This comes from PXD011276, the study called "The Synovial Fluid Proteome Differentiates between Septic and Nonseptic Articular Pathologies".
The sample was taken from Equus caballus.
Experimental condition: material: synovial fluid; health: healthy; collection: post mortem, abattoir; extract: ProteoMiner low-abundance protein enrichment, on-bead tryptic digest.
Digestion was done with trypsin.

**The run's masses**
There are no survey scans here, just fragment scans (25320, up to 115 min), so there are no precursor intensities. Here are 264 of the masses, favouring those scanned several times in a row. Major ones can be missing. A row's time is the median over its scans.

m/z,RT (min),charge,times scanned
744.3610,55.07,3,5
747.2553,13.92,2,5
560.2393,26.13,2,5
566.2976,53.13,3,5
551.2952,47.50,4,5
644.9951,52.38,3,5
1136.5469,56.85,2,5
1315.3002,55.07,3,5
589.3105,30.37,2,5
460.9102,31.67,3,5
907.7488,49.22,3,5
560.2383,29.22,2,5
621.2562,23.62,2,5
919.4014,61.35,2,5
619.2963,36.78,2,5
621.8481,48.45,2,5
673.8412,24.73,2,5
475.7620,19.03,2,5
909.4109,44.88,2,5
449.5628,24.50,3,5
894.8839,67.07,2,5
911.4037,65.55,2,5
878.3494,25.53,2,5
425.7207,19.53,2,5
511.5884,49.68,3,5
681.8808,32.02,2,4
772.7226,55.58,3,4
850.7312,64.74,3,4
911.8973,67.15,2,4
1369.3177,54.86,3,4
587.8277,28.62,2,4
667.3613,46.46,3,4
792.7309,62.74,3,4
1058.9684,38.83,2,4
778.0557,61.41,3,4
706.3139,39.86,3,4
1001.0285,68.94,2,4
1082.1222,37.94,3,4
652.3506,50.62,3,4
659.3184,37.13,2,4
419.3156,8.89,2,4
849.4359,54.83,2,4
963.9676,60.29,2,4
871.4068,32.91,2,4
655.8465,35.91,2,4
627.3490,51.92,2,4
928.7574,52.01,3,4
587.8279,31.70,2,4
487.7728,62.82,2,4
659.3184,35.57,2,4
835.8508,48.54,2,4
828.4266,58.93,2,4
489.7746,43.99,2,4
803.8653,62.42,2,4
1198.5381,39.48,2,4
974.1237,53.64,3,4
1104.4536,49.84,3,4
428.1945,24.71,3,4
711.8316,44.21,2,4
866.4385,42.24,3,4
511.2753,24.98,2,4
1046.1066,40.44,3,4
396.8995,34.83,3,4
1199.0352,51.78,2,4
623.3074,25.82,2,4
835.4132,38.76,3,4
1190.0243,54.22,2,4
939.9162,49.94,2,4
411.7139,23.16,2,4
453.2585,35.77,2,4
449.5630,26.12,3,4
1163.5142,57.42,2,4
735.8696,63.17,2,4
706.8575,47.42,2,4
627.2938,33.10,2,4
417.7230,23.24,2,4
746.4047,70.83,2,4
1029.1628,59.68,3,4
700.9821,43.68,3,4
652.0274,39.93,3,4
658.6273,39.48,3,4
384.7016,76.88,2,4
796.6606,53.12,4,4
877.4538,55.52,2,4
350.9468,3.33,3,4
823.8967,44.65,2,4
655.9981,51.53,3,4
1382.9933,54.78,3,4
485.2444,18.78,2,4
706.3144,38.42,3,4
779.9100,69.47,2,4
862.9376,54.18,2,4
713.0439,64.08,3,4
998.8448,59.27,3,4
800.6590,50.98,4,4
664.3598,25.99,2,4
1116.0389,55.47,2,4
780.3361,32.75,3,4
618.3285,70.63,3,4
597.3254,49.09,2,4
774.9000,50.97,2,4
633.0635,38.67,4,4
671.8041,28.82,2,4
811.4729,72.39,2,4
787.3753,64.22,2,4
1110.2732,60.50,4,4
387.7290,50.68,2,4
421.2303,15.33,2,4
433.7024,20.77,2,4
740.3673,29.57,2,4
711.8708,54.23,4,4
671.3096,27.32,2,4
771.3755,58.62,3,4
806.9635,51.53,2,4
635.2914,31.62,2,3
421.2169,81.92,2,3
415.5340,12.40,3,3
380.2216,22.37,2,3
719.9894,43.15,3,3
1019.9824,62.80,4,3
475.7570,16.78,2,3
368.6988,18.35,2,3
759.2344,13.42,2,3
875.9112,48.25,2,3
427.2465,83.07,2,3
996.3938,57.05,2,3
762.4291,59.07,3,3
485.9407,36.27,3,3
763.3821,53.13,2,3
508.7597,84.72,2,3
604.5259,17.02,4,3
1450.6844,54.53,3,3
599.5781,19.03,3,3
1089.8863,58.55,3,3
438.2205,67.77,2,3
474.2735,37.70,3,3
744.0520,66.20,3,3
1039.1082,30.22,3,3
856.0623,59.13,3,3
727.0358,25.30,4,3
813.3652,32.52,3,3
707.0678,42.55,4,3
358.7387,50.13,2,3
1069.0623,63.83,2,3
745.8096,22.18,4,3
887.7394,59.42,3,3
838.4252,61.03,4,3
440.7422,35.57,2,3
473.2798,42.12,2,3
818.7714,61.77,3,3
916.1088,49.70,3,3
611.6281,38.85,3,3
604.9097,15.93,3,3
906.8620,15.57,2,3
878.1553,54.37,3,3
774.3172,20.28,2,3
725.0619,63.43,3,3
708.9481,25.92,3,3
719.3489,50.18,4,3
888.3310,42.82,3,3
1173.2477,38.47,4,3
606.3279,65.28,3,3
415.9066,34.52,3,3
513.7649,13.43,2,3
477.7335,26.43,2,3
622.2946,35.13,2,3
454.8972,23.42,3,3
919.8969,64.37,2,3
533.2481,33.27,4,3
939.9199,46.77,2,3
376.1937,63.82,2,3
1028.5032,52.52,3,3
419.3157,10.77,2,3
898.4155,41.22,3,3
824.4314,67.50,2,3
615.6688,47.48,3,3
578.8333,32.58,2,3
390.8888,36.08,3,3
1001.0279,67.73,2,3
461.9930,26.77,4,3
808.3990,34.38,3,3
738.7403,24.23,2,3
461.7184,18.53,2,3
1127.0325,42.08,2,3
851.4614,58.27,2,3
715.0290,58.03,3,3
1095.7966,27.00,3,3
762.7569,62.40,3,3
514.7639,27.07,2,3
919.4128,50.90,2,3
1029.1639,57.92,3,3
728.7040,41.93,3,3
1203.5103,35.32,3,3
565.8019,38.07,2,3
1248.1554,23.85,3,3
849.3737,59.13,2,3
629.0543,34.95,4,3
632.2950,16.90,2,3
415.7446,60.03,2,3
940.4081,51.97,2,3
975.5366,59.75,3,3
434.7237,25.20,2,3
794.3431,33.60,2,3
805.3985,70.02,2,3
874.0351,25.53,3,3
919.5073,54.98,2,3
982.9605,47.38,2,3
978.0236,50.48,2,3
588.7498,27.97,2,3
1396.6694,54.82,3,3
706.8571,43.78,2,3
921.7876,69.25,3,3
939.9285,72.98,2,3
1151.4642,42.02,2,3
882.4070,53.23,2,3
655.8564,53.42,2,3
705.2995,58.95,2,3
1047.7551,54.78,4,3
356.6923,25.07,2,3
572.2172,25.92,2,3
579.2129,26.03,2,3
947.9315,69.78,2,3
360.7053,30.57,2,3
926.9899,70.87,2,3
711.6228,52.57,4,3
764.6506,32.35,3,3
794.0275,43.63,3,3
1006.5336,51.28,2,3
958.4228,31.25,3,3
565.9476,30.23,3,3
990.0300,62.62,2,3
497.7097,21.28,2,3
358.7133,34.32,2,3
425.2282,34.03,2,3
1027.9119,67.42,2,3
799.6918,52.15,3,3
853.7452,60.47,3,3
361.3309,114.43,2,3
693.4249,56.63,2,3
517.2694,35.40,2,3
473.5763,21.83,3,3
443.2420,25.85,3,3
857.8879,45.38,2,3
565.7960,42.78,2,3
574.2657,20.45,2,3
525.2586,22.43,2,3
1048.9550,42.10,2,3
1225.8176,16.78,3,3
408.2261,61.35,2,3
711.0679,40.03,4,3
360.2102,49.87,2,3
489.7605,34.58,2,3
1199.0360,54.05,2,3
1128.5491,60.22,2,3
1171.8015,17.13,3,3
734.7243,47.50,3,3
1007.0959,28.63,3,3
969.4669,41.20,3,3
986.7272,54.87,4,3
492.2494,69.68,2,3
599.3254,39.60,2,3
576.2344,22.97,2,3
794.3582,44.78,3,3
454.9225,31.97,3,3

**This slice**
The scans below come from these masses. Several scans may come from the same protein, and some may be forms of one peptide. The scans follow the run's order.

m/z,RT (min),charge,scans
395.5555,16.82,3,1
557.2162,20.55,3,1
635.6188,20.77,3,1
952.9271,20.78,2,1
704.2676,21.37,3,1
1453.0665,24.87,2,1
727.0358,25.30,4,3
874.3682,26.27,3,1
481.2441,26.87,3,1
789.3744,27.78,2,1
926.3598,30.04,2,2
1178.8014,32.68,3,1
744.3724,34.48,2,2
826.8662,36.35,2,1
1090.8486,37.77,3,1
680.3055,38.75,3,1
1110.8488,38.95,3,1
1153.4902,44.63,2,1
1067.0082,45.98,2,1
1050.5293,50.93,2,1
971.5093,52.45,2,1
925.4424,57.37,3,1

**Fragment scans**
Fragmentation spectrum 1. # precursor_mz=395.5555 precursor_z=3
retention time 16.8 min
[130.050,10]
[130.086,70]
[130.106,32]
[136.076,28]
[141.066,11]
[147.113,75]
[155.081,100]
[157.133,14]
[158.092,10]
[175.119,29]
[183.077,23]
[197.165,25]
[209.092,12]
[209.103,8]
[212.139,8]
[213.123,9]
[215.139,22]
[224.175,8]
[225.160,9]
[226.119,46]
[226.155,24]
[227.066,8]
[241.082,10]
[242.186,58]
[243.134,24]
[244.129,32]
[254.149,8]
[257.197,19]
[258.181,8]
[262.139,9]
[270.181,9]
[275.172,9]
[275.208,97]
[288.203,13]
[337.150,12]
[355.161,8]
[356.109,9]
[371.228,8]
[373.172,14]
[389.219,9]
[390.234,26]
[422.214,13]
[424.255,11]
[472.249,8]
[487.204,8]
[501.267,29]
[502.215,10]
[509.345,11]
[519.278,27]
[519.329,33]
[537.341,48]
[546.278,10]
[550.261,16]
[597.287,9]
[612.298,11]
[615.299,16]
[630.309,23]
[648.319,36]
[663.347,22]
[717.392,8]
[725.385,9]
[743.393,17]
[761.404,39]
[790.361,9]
Marked peaks:
ion	m/z
y1	147.113
y2	275.208
y3	390.234
y4	519.278
y5	648.319
y6	761.404
b4	424.255
b5	537.341
y1-NH3	130.086
y2-H2O	257.197
y2-NH3	258.181
y4-H2O	501.267
y5-H2O	630.309
y6-H2O	743.393
b5-H2O	519.329
a5	509.345
internal EDK-H2O	355.161
internal KLE	371.228
internal EDK	373.172
internal LEED	487.204
internal EEDK	502.215
Possible peptides: {"[-17.0265]-QLAKLEEDKK": 0.75}

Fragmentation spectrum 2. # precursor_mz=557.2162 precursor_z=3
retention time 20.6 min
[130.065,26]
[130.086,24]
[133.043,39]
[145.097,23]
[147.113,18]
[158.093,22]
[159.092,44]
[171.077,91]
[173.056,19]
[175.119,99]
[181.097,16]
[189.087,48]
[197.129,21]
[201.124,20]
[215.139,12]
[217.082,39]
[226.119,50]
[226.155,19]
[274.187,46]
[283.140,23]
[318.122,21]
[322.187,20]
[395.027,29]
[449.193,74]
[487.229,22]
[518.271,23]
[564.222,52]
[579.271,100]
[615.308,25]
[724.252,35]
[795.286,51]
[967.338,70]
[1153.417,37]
Marked peaks:
ion	m/z
y1	175.119
y3	449.193
y4	564.222
y5	724.252
y6	795.286
y8	967.338
y9	1153.417
b2	217.082
y1-NH3	158.093
y2-NH3	318.122
a2	189.087
internal DG	173.056
internal GDKW	487.229
imm C(cam)	133.043
imm W	159.092
Possible peptides: {"TDGDKWGDAC[+57.0215]DNC[+57.0215]R": 0.99}

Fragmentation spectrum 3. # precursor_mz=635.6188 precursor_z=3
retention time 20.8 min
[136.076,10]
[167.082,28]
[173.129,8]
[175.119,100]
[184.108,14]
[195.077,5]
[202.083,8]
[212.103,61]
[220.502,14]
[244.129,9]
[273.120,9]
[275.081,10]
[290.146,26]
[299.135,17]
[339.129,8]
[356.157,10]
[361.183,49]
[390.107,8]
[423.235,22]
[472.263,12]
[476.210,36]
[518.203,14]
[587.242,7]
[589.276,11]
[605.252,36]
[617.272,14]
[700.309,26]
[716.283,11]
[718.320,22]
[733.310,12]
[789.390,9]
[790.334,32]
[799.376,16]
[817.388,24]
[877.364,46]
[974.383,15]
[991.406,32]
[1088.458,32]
Marked peaks:
ion	m/z
y1	175.119
y2	290.146
y3	361.183
y4	476.210
y5	605.252
y6	733.310
y7	790.334
y8	877.364
y9	991.406
y10	1088.458
b2	244.129
b4	518.203
b5	617.272
b6	718.320
b7	817.388
y2-NH3	273.120
y5-H2O	587.242
y6-NH3	716.283
y9-NH3	974.383
b6-H2O	700.309
b7-H2O	799.376
a5	589.276
a7	789.390
internal PN-CO	184.108
internal NS	202.083
internal PN	212.103
internal NC[+57.0215]	275.081
internal PNS	299.135
internal PNSG	356.157
internal DNC[+57.0215]	390.107
Possible peptides: {"KDNC[+57.0215]VTVPNSGQEDADR": 0.99}

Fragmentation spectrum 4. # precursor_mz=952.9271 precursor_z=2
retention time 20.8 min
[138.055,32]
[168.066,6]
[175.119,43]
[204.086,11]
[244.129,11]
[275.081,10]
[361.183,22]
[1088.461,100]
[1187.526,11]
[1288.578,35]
Same neutral mass as scan 3, in a different charge state and at about the same time. The peaks in common include that scan's b2, y1, y3 and y10.
Marked peaks:
ion	m/z
y1	175.119
y3	361.183
y10	1088.461
y11	1187.526
y12	1288.578
b2	244.129
internal NC[+57.0215]	275.081
Possible peptides: {"KDNC[+57.0215]VTVPNSGQEDADR": 0.90}

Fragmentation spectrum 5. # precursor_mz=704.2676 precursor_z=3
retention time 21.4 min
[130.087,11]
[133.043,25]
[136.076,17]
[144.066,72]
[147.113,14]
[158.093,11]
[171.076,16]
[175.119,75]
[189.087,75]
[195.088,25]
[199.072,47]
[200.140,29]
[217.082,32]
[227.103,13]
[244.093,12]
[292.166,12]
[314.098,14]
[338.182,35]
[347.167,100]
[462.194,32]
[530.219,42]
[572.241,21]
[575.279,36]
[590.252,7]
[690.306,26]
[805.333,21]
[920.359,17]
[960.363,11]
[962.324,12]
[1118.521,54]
Marked peaks:
ion	m/z
y1	175.119
y3	347.167
y4	462.194
y5	575.279
y6	690.306
y7	805.333
y8	920.359
b2	217.082
b9	960.363
y1-NH3	158.093
b2-H2O	199.072
b3-H2O	314.098
a2	189.087
internal DQ	244.093
imm C(cam)	133.043
Possible peptides: {"DTDQDGRGDAC[+57.0215]DDDIDGDR": 0.99}

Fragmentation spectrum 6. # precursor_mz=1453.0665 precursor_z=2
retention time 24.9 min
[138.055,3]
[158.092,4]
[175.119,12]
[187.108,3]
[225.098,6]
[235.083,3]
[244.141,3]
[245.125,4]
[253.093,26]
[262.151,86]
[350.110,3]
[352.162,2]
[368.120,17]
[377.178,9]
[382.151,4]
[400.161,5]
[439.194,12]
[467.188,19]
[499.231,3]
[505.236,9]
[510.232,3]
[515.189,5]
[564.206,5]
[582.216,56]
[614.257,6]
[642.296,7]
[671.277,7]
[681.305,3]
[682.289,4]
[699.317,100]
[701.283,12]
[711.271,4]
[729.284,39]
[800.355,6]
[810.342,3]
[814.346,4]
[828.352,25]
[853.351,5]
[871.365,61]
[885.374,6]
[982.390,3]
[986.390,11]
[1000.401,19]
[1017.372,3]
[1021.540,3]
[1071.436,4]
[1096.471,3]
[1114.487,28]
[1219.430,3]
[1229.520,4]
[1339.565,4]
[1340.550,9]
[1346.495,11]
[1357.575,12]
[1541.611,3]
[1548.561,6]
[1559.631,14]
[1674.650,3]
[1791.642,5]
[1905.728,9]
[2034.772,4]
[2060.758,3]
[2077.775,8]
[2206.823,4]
Marked peaks:
ion	m/z
y1	175.119
y2	262.151
y3	377.178
y4	505.236
y5	642.296
y6	699.317
y7	814.346
y8	871.365
y9	986.390
y10	1114.487
y11	1229.520
y12	1357.575
y14	1559.631
y15	1674.650
y17	1905.728
y19	2077.775
b4	467.188
b5	582.216
b6	729.284
b7	828.352
b8	885.374
b9	1000.401
b10	1071.436
b12	1346.495
b14	1548.561
b16	1791.642
b18	2034.772
b20	2206.823
y1-NH3	158.092
y2-H2O	244.141
y2-NH3	245.125
y6-H2O	681.305
y6-NH3	682.289
y8-H2O	853.351
y10-H2O	1096.471
y12-H2O	1339.565
y12-NH3	1340.550
y14-H2O	1541.611
y19-NH3	2060.758
b5-H2O	564.206
b6-H2O	711.271
b7-H2O	810.342
b9-H2O	982.390
a2	187.108
a4	439.194
a7	800.355
internal DH-CO	225.098
internal DH	253.093
internal VDH	352.162
internal DHD	368.120
internal HDF	400.161
internal HDFV	499.231
internal DHDF	515.189
Possible peptides: {"DVDHDFVGDAC[+57.0215]DSDQDKDGDGHQDSR": 0.99}

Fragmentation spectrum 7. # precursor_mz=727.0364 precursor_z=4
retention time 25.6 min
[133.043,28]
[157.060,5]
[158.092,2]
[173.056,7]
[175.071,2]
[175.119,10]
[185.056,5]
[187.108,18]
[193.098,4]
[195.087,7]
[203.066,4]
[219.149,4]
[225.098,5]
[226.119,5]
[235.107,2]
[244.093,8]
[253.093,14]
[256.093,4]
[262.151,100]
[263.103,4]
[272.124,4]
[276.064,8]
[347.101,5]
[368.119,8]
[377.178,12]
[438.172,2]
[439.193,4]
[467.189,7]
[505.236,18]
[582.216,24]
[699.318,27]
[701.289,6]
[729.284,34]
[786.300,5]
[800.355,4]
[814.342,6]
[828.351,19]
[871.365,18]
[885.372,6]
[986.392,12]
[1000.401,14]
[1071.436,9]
Same neutral mass as scan 6, in a different charge state. Shared peaks include scan 6's y1, y2, y3, y4, y6, y7, y8 and y9.
Marked peaks:
ion	m/z
y1	175.119
y2	262.151
y3	377.178
y4	505.236
y6	699.318
y7	814.342
y8	871.365
y9	986.392
b4	467.189
b5	582.216
b6	729.284
b7	828.351
b8	885.372
b9	1000.401
b10	1071.436
y1-NH3	158.092
a2	187.108
a4	439.193
a6	701.289
a7	800.355
internal GD	173.056
internal DS-CO	175.071
internal DS-H2O	185.056
internal GH	195.087
internal DS	203.066
internal DH-CO	225.098
internal DF-CO	235.107
internal DQ	244.093
internal DH	253.093
internal DF	263.103
internal VGD	272.124
internal C[+57.0215]D	276.064
internal DAC[+57.0215]	347.101
internal DHD	368.119
internal DGHQ	438.172
imm C(cam)	133.043
Possible peptides: {"DVDHDFVGDAC[+57.0215]DSDQDKDGDGHQDSR": 0.99}

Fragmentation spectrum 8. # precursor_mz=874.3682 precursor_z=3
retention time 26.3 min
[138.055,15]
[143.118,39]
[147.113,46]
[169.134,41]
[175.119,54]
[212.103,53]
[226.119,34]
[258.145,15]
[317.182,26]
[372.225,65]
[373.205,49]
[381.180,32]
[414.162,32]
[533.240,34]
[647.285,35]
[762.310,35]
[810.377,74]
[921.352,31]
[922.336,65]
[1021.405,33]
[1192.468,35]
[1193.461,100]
Marked peaks:
ion	m/z
y1	147.113
y3	373.205
y4	533.240
y5	647.285
y6	762.310
y7	922.336
y8	1021.405
y10	1193.461
y2-H2O	258.145
b4-NH3	381.180
a2	169.134
internal PN	212.103
internal PNSD	414.162
Possible peptides: {"VPNSDQKDSDGDGIGDVC[+57.0215]DNC[+57.0215]PQ[+0.9840]K": 0.80, "VPNSDQKDSDGDGIGDVC[+57.0215]DN[+0.9840]C[+57.0215]PQK": 0.05}

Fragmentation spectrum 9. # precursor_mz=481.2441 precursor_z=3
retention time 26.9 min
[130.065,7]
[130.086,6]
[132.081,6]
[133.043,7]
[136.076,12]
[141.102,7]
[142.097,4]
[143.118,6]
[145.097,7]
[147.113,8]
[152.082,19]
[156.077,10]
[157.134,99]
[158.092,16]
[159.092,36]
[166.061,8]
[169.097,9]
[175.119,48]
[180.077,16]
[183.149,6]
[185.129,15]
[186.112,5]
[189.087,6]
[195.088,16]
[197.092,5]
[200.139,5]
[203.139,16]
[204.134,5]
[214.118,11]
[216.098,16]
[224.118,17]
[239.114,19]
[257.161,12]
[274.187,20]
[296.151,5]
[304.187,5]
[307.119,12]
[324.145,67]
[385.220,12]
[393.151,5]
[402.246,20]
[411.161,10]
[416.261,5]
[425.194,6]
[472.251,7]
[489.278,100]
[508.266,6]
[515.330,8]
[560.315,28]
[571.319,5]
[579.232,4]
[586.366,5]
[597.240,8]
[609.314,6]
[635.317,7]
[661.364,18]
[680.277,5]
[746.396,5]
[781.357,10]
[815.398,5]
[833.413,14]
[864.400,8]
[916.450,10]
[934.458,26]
Marked peaks:
ion	m/z
y1	175.119
y2	274.187
y3	402.246
y4	489.278
y5	560.315
y6	661.364
y8	833.413
y9	934.458
b2	185.129
b4	508.266
b5	609.314
b7	781.357
y1-NH3	158.092
y2-NH3	257.161
y3-NH3	385.220
y4-NH3	472.251
y8-H2O	815.398
y9-H2O	916.450
b8-H2O	864.400
a2	157.134
internal SQ	216.098
internal HT	239.114
internal WH-CO	296.151
internal WH	324.145
internal HTGD	411.161
internal WHT	425.194
imm W	159.092
Possible peptides: {"ALWHTGDTASQVR": 0.99}

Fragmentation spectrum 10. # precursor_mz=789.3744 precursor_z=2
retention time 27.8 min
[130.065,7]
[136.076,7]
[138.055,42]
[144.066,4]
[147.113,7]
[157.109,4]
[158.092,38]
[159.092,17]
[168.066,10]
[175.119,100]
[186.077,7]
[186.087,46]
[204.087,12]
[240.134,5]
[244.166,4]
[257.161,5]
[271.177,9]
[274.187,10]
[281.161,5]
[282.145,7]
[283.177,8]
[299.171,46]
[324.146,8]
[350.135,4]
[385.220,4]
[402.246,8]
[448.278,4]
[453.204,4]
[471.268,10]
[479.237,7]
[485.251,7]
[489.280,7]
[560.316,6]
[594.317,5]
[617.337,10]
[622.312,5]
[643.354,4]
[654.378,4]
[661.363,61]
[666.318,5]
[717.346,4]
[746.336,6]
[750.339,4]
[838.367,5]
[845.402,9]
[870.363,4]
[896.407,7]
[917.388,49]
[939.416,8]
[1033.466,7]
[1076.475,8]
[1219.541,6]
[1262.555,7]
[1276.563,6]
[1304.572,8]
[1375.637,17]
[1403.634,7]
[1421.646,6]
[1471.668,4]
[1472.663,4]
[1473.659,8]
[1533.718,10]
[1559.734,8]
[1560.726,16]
Compared with scan 9, this peptide measures about 136.02 Da heavier. The peaks in common include that scan's y1, y2, y3, y4, y5 and y6. Shifted by that mass: that scan's b7 to 917.388 (b8 here).
Marked peaks:
ion	m/z
y1	175.119
y2	274.187
y3	402.246
y4	489.280
y5	560.316
y6	661.363
b2	186.087
b3	299.171
b4	485.251
b5	622.312
b8	917.388
b12	1304.572
b13	1403.634
y1-H2O	157.109
y2-NH3	257.161
y3-NH3	385.220
y4-H2O	471.268
y6-H2O	643.354
y8-NH3	838.367
y9-NH3	939.416
y10-NH3	1076.475
y11-NH3	1262.555
y12-NH3	1375.637
b3-H2O	281.161
b3-NH3	282.145
a2	158.092
a3	271.177
a5	594.317
a12	1276.563
internal WH	324.146
imm W	159.092
Possible peptides: {"NALWHTGDTASQVR, carrying a sodium ion in place of a proton (+21.982 Da) at an undetermined site": 0.90}

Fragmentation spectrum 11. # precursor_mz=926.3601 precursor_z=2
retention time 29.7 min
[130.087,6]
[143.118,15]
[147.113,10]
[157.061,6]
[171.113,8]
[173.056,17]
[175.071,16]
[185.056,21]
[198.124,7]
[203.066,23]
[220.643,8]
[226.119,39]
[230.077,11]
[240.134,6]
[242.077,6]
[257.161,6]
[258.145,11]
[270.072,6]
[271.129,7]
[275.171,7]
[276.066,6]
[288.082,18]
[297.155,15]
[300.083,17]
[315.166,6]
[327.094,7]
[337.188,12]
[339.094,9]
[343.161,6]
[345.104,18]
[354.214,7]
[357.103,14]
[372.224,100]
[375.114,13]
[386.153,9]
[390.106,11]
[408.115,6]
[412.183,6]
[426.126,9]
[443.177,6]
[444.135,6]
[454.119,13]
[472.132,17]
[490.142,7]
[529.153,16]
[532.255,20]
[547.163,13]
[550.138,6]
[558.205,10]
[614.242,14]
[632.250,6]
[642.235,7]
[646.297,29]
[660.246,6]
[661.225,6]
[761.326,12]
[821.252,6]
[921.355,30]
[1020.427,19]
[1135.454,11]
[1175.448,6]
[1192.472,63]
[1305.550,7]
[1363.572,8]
Marked peaks:
ion	m/z
y1	147.113
y2	275.171
y3	372.224
y4	532.255
y5	646.297
y6	761.326
y7	921.355
y8	1020.427
y9	1135.454
y10	1192.472
y11	1305.550
b2	203.066
b4	375.114
b5	490.142
b6	547.163
b7	660.246
y1-NH3	130.087
y2-H2O	257.161
y2-NH3	258.145
y3-H2O	354.214
y10-NH3	1175.448
b2-H2O	185.056
b3-H2O	300.083
b4-H2O	357.103
b5-H2O	472.132
b6-H2O	529.153
b7-H2O	642.235
a2	175.071
a7	632.250
internal GI-CO	143.118
internal GI	171.113
internal DG	173.056
internal PQ-CO	198.124
internal PQ	226.119
internal DN	230.077
internal C[+57.0215]D	276.066
internal DGD	288.082
internal GDGI	343.161
internal DGDG	345.104
internal C[+57.0215]DN	390.106
internal C[+57.0215]DNC[+57.0215]	550.138
Possible peptides: {"DSDGDGIGDVC[+57.0215]DNC[+57.0215]PQK": 0.99}

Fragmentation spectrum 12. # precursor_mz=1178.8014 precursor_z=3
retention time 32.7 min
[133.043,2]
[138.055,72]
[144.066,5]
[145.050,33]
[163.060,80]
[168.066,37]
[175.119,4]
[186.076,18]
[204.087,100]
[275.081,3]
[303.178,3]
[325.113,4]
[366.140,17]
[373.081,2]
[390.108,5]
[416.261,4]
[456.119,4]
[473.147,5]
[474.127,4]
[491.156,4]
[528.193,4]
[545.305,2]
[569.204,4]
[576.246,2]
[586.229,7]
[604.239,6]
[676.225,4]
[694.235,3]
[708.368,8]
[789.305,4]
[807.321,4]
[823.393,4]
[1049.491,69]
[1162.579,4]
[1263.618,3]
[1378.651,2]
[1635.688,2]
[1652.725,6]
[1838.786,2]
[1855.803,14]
Marked peaks:
ion	m/z
y1	175.119
y2	303.178
y3	416.261
y4	545.305
y5	708.368
y6	823.393
y8	1049.491
y9	1162.579
y10	1263.618
y11	1378.651
b2	275.081
b3	390.108
b4	491.156
b5	604.239
b3-NH3	373.081
b4-H2O	473.147
b4-NH3	474.127
b5-H2O	586.229
a1	133.043
a5	576.246
HexNAc fragment oxonium	138.055
HexNAc fragment oxonium	144.066
HexNAc-2H2O oxonium	168.066
HexNAc-H2O oxonium	186.076
HexNAc oxonium	204.087
HexHexNAc oxonium	366.140
Hex2HexNAc oxonium	528.193
Y0	1652.725
Y1	1855.803
Possible peptides: {"C[+57.0215]NDTIPEDYEIQR, glycosylated (about 1882 Da of glycan, composition uncertain)": 0.90}

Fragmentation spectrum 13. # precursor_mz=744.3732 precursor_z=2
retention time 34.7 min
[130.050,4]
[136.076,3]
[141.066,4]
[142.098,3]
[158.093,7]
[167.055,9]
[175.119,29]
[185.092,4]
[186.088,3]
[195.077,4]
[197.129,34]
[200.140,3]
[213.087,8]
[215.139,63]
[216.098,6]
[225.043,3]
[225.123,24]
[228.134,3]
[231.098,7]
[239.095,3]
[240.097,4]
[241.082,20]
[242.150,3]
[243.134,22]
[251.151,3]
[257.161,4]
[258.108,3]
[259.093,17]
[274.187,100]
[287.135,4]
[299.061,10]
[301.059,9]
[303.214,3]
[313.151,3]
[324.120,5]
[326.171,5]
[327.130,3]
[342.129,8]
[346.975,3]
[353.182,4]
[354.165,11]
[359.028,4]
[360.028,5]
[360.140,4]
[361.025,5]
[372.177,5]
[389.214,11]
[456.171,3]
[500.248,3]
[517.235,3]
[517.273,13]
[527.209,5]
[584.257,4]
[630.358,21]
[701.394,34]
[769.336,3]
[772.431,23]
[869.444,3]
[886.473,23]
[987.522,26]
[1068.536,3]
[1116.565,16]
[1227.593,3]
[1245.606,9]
Marked peaks:
ion	m/z
y1	175.119
y2	274.187
y3	389.214
y4	517.273
y5	630.358
y6	701.394
y7	772.431
y8	886.473
y9	987.522
y10	1116.565
y11	1245.606
b2	243.134
b3	372.177
y1-NH3	158.093
y2-NH3	257.161
y4-NH3	500.248
y8-NH3	869.444
y11-H2O	1227.593
b2-H2O	225.123
b3-H2O	354.165
b5-H2O	584.257
b7-H2O	769.336
a2	215.139
internal NA	186.088
internal ET-H2O	213.087
internal TN	216.098
internal ET	231.098
internal Q[+0.9840]E-H2O	241.082
internal LQ	242.150
internal Q[+0.9840]E	259.093
internal TNA	287.135
internal Q[+0.9840]ET-H2O	342.129
internal Q[+0.9840]ET	360.140
Possible peptides: {"ELQ[+0.9840]ETNAALQDVR": 0.99}

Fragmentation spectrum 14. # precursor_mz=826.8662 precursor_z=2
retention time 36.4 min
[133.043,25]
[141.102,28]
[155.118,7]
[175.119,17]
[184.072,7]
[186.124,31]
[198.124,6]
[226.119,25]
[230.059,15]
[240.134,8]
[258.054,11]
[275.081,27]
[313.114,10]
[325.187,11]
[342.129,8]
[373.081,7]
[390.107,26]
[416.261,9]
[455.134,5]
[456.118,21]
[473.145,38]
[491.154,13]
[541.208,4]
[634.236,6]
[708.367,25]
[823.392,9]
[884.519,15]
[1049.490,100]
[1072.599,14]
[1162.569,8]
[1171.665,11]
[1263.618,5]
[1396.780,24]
Marked peaks:
ion	m/z
y1	175.119
y3	416.261
y5	708.367
y6	823.392
y8	1049.490
y9	1162.569
y10	1263.618
b2	275.081
b3	390.107
b4	491.154
b2-NH3	258.054
b3-NH3	373.081
b4-H2O	473.145
a1	133.043
internal PED	342.129
internal PEDYE	634.236
Possible peptides: {"C[+57.0215]NDTIPEDYEIQR": 0.99}

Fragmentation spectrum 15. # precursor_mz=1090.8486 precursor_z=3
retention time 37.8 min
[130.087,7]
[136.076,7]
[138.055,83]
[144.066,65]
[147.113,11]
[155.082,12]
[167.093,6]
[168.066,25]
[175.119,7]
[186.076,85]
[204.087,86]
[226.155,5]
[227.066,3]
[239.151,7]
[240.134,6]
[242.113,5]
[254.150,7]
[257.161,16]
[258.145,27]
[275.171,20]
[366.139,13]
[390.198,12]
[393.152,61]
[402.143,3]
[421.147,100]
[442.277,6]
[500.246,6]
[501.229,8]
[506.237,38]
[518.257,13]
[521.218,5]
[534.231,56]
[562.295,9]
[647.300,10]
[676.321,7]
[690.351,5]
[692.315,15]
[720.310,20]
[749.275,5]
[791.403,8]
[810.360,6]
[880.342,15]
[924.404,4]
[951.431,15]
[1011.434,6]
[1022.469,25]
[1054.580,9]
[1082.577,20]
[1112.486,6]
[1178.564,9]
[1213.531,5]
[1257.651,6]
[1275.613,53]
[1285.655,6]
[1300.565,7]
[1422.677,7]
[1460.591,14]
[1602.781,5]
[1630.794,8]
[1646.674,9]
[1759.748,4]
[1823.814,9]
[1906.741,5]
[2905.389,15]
Marked peaks:
ion	m/z
y1	175.119
y6	562.295
y7	690.351
y8	791.403
y9	951.431
y10	1022.469
y12	1178.564
y13	1275.613
y14	1422.677
y18	1823.814
b4	442.277
b10	1082.577
b15	1630.794
a10	1054.580
a15	1602.781
HexNAc fragment oxonium	138.055
HexNAc fragment oxonium	144.066
HexNAc-2H2O oxonium	168.066
HexNAc-H2O oxonium	186.076
HexNAc oxonium	204.087
HexHexNAc oxonium	366.139
Y0	2905.389
internal PG	155.082
internal PGS	242.113
internal PGV	254.150
internal PGSC[+57.0215]	402.143
Possible peptides: {"VSVRPLAQC[+57.0215]APGSC[+57.0215]FPGVAC[+57.0215]TQTASGAR and O-linked sugar of composition HexNAc1Hex1 (+365.132 Da), position not fixed by the fragments": 0.90}

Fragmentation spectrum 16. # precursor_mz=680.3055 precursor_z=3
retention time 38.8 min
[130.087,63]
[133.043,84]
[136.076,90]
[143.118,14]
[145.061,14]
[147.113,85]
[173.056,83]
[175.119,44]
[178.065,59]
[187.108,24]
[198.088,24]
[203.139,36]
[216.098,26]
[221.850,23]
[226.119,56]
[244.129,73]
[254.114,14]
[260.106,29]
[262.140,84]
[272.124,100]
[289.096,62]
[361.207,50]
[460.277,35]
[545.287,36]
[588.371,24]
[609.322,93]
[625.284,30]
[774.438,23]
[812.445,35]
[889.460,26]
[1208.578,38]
Marked peaks:
ion	m/z
y1	147.113
y2	262.140
y3	361.207
y4	460.277
y5	588.371
y7	774.438
y8	889.460
y11	1208.578
b2	173.056
b3	272.124
y1-NH3	130.087
b3-H2O	254.114
a2	145.061
a3	244.129
internal VC[+57.0215]	260.106
internal C[+57.0215]Q	289.096
imm C(cam)	133.043
Possible peptides: {"DGVGDVC[+57.0215]QGDFDADKVVDK": 0.99}

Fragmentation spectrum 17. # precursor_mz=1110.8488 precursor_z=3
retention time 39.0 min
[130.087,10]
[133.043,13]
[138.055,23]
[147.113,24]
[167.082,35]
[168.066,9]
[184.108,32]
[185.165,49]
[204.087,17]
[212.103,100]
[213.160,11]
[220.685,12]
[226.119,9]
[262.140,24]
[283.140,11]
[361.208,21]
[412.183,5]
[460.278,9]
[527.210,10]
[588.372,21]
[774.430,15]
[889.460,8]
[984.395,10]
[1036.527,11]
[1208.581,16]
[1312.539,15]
Relative to scan 16, the neutral mass is about 1291.63 Da heavier. The peaks in common include scan 16's y1, y2, y3, y4, y5, y7, y8 and y11.
Marked peaks:
ion	m/z
y1	147.113
y2	262.140
y3	361.208
y4	460.278
y5	588.372
y7	774.430
y8	889.460
y9	1036.527
y11	1208.581
b2	213.160
y1-NH3	130.087
a2	185.165
internal PN-CO	184.108
internal PN	212.103
internal PGQ	283.140
internal PGQE	412.183
internal PGQED	527.210
imm C(cam)	133.043
Possible peptides: {"LVPNPGQEDADRDGVGDVC[+57.0215]QGDFDADKVVDK": 0.90}

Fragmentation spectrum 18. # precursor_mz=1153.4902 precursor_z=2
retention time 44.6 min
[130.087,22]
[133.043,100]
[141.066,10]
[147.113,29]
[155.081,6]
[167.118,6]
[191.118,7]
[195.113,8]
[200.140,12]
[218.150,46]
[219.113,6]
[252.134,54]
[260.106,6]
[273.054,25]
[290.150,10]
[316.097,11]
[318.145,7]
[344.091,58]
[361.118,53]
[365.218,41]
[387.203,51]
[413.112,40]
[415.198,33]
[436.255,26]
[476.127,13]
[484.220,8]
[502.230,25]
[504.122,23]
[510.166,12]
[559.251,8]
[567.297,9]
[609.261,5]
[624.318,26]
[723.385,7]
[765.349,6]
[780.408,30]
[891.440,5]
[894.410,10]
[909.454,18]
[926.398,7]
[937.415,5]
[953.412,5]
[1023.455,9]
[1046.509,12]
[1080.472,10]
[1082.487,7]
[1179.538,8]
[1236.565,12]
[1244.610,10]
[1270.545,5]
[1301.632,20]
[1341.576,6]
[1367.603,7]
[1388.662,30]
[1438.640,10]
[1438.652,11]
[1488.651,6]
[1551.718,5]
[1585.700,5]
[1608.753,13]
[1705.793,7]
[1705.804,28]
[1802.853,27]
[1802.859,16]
Marked peaks:
ion	m/z
y1	147.113
y2	218.150
y3	365.218
y4	436.255
y5	567.297
y6	624.318
y7	723.385
y8	780.408
y9	909.454
y10	1046.509
y12	1244.610
y13	1301.632
y14	1388.662
y15	1551.718
y16	1608.753
y17	1705.804
y18	1802.853
b2	273.054
b3	344.091
b4	504.122
y1-NH3	130.087
y2-H2O	200.140
y9-H2O	891.440
a3	316.097
a4	476.127
internal PG	155.081
internal PP-CO	167.118
internal AF-CO	191.118
internal PP	195.113
internal AF	219.113
internal PPG	252.134
internal GMA	260.106
internal AFA	290.150
internal PGY	318.145
internal EAC[+57.0215]	361.118
internal PPGY	415.198
internal PPGYS	502.230
internal PPGYSG	559.251
imm C(cam)	133.043
Possible peptides: {"C[+39.9949]EAC[+57.0215]PPGYSGPTHEGVGMAFAK": 0.75}

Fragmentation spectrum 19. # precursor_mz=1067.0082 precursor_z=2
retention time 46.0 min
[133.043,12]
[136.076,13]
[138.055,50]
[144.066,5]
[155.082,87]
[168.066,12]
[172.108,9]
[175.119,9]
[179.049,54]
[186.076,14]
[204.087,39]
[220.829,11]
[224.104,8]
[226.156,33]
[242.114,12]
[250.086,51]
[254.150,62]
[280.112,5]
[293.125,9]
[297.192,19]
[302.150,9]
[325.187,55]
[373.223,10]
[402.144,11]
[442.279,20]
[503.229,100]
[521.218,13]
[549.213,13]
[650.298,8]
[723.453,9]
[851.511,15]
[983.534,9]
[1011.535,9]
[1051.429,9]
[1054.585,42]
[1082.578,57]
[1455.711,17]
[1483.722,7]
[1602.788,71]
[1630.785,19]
Marked peaks:
ion	m/z
y1	179.049
y2	250.086
y5	503.229
y6	650.298
y10	1051.429
b4	442.279
b7	723.453
b8	851.511
b9	1011.535
b10	1082.578
b14	1483.722
b15	1630.785
a10	1054.585
a15	1602.788
internal PGS-H2O	224.104
internal PGS	242.114
internal PGV	254.150
internal FPG	302.150
internal PGVA	325.187
internal PGSC[+57.0215]	402.144
internal PGSC[+57.0215]F	549.213
imm C(cam)	133.043
Possible peptides: {"VSVRPLAQC[+57.0215]APGSC[+57.0215]FPGVAC[+57.0215]": 0.90}

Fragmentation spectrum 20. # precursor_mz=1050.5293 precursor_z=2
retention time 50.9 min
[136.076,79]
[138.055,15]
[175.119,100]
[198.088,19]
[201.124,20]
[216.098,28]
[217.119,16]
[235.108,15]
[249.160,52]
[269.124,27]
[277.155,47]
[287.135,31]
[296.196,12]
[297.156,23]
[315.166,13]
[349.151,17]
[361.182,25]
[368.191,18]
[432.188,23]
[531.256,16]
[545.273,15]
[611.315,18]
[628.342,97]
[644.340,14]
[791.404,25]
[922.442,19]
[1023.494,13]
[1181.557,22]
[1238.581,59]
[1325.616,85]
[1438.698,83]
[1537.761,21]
Marked peaks:
ion	m/z
y1	175.119
y3	361.182
y6	628.342
y7	791.404
y8	922.442
y9	1023.494
y11	1181.557
y12	1238.581
y13	1325.616
y14	1438.698
y15	1537.761
b2	277.155
y6-NH3	611.315
b5-H2O	545.273
b6-H2O	644.340
a2	249.160
internal NT-H2O	198.088
internal TV	201.124
internal NT	216.098
internal YA	235.108
internal ANT-H2O	269.124
internal ANT	287.135
internal NTV-H2O	297.156
internal NTV	315.166
internal YAN	349.151
imm Y	136.076
Possible peptides: {"LYANTVLSGGTTMYPGIADR": 0.99}

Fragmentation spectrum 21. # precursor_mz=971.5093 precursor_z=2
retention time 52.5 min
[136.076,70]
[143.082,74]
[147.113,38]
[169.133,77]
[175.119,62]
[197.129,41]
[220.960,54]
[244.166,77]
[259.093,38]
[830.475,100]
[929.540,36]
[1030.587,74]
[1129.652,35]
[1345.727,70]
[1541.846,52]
Marked peaks:
ion	m/z
y1	175.119
y8	830.475
y9	929.540
y10	1030.587
y11	1129.652
y13	1345.727
y15	1541.846
b2	143.082
internal PV-CO	169.133
internal PV	197.129
internal EE	259.093
Possible peptides: {"AAEEPVSEVTVGVSVLAER": 0.90}

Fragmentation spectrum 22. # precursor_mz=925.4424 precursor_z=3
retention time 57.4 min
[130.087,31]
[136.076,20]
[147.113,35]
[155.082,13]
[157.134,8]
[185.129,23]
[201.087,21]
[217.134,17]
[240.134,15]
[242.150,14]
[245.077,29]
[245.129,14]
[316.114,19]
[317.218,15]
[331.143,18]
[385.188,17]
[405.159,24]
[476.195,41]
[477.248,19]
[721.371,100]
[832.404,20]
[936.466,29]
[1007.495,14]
Marked peaks:
ion	m/z
y1	147.113
y3	317.218
y4	477.248
y6	721.371
y8	936.466
y9	1007.495
b2	185.129
y1-NH3	130.087
y7-NH3	832.404
a2	157.134
internal AE	201.087
internal PF-CO	217.134
internal LQ	242.150
internal ED	245.077
internal PF	245.129
internal AED	316.114
internal C[+57.0215]AV	331.143
internal PFC[+57.0215]	405.159
internal PFC[+57.0215]A	476.195
imm Y	136.076
Possible peptides: {"IAFNSYELGSLQAEDEASQPFC[+57.0215]AVK": 0.90}

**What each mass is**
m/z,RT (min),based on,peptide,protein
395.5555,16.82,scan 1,[-17.0265]-QLAKLEEDKK (uncertain),-
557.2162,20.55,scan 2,TDGDKWGDAC[+57.0215]DNC[+57.0215]R,COMP
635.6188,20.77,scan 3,KDNC[+57.0215]VTVPNSGQEDADR,COMP
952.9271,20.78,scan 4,KDNC[+57.0215]VTVPNSGQEDADR,COMP
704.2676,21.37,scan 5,DTDQDGRGDAC[+57.0215]DDDIDGDR,COMP
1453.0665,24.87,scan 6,DVDHDFVGDAC[+57.0215]DSDQDKDGDGHQDSR,COMP
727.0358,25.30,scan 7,DVDHDFVGDAC[+57.0215]DSDQDKDGDGHQDSR,COMP
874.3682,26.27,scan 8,VPNSDQKDSDGDGIGDVC[+57.0215]DNC[+57.0215]PQ[+0.9840]K (site uncertain),COMP
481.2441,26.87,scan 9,ALWHTGDTASQVR,COMP
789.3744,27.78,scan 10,"NALWHTGDTASQVR plus a sodium ion in place of a proton (+21.982 Da), site not determined",COMP
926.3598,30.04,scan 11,DSDGDGIGDVC[+57.0215]DNC[+57.0215]PQK,COMP
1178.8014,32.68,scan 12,C[+57.0215]NDTIPEDYEIQR plus an N-glycan near 1882 Da; its composition is open,COMP
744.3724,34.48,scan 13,ELQ[+0.9840]ETNAALQDVR,COMP
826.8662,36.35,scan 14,C[+57.0215]NDTIPEDYEIQR,COMP
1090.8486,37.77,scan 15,VSVRPLAQC[+57.0215]APGSC[+57.0215]FPGVAC[+57.0215]TQTASGAR with O-linked sugar of composition HexNAc1Hex1 (+365.132 Da); the site is not settled,COMP
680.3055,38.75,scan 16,DGVGDVC[+57.0215]QGDFDADKVVDK,COMP
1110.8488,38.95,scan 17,LVPNPGQEDADRDGVGDVC[+57.0215]QGDFDADKVVDK,COMP
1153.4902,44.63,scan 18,C[+39.9949]EAC[+57.0215]PPGYSGPTHEGVGMAFAK (uncertain),"COMP, if the peptide is right"
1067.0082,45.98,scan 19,VSVRPLAQC[+57.0215]APGSC[+57.0215]FPGVAC[+57.0215],COMP
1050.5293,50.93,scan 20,LYANTVLSGGTTMYPGIADR,ACTB
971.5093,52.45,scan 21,AAEEPVSEVTVGVSVLAER,PRKCD
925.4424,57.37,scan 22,IAFNSYELGSLQAEDEASQPFC[+57.0215]AVK,PRKCD

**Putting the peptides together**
- Scans 2, 3, 4, 5, 6, 7, 8, 9, 10, 11, 12, 13, 14, 15, 16, 17 and 19: 14 peptides of Cartilage oligomeric matrix protein (COMP, F6U3D3). These scans cover residues 42-54, 87-114, 293-309, 343-356, 365-383, 394-417, 424-449, 490-520, 656-669 and 745-757 of its 761 residues. Scan 18 may belong here too.
- Scans 21 and 22: 2 peptides of protein kinase C (PRKCD, A0A9L0SNH0). These scans cover residues 7-31 and 76-94 of its 703 residues.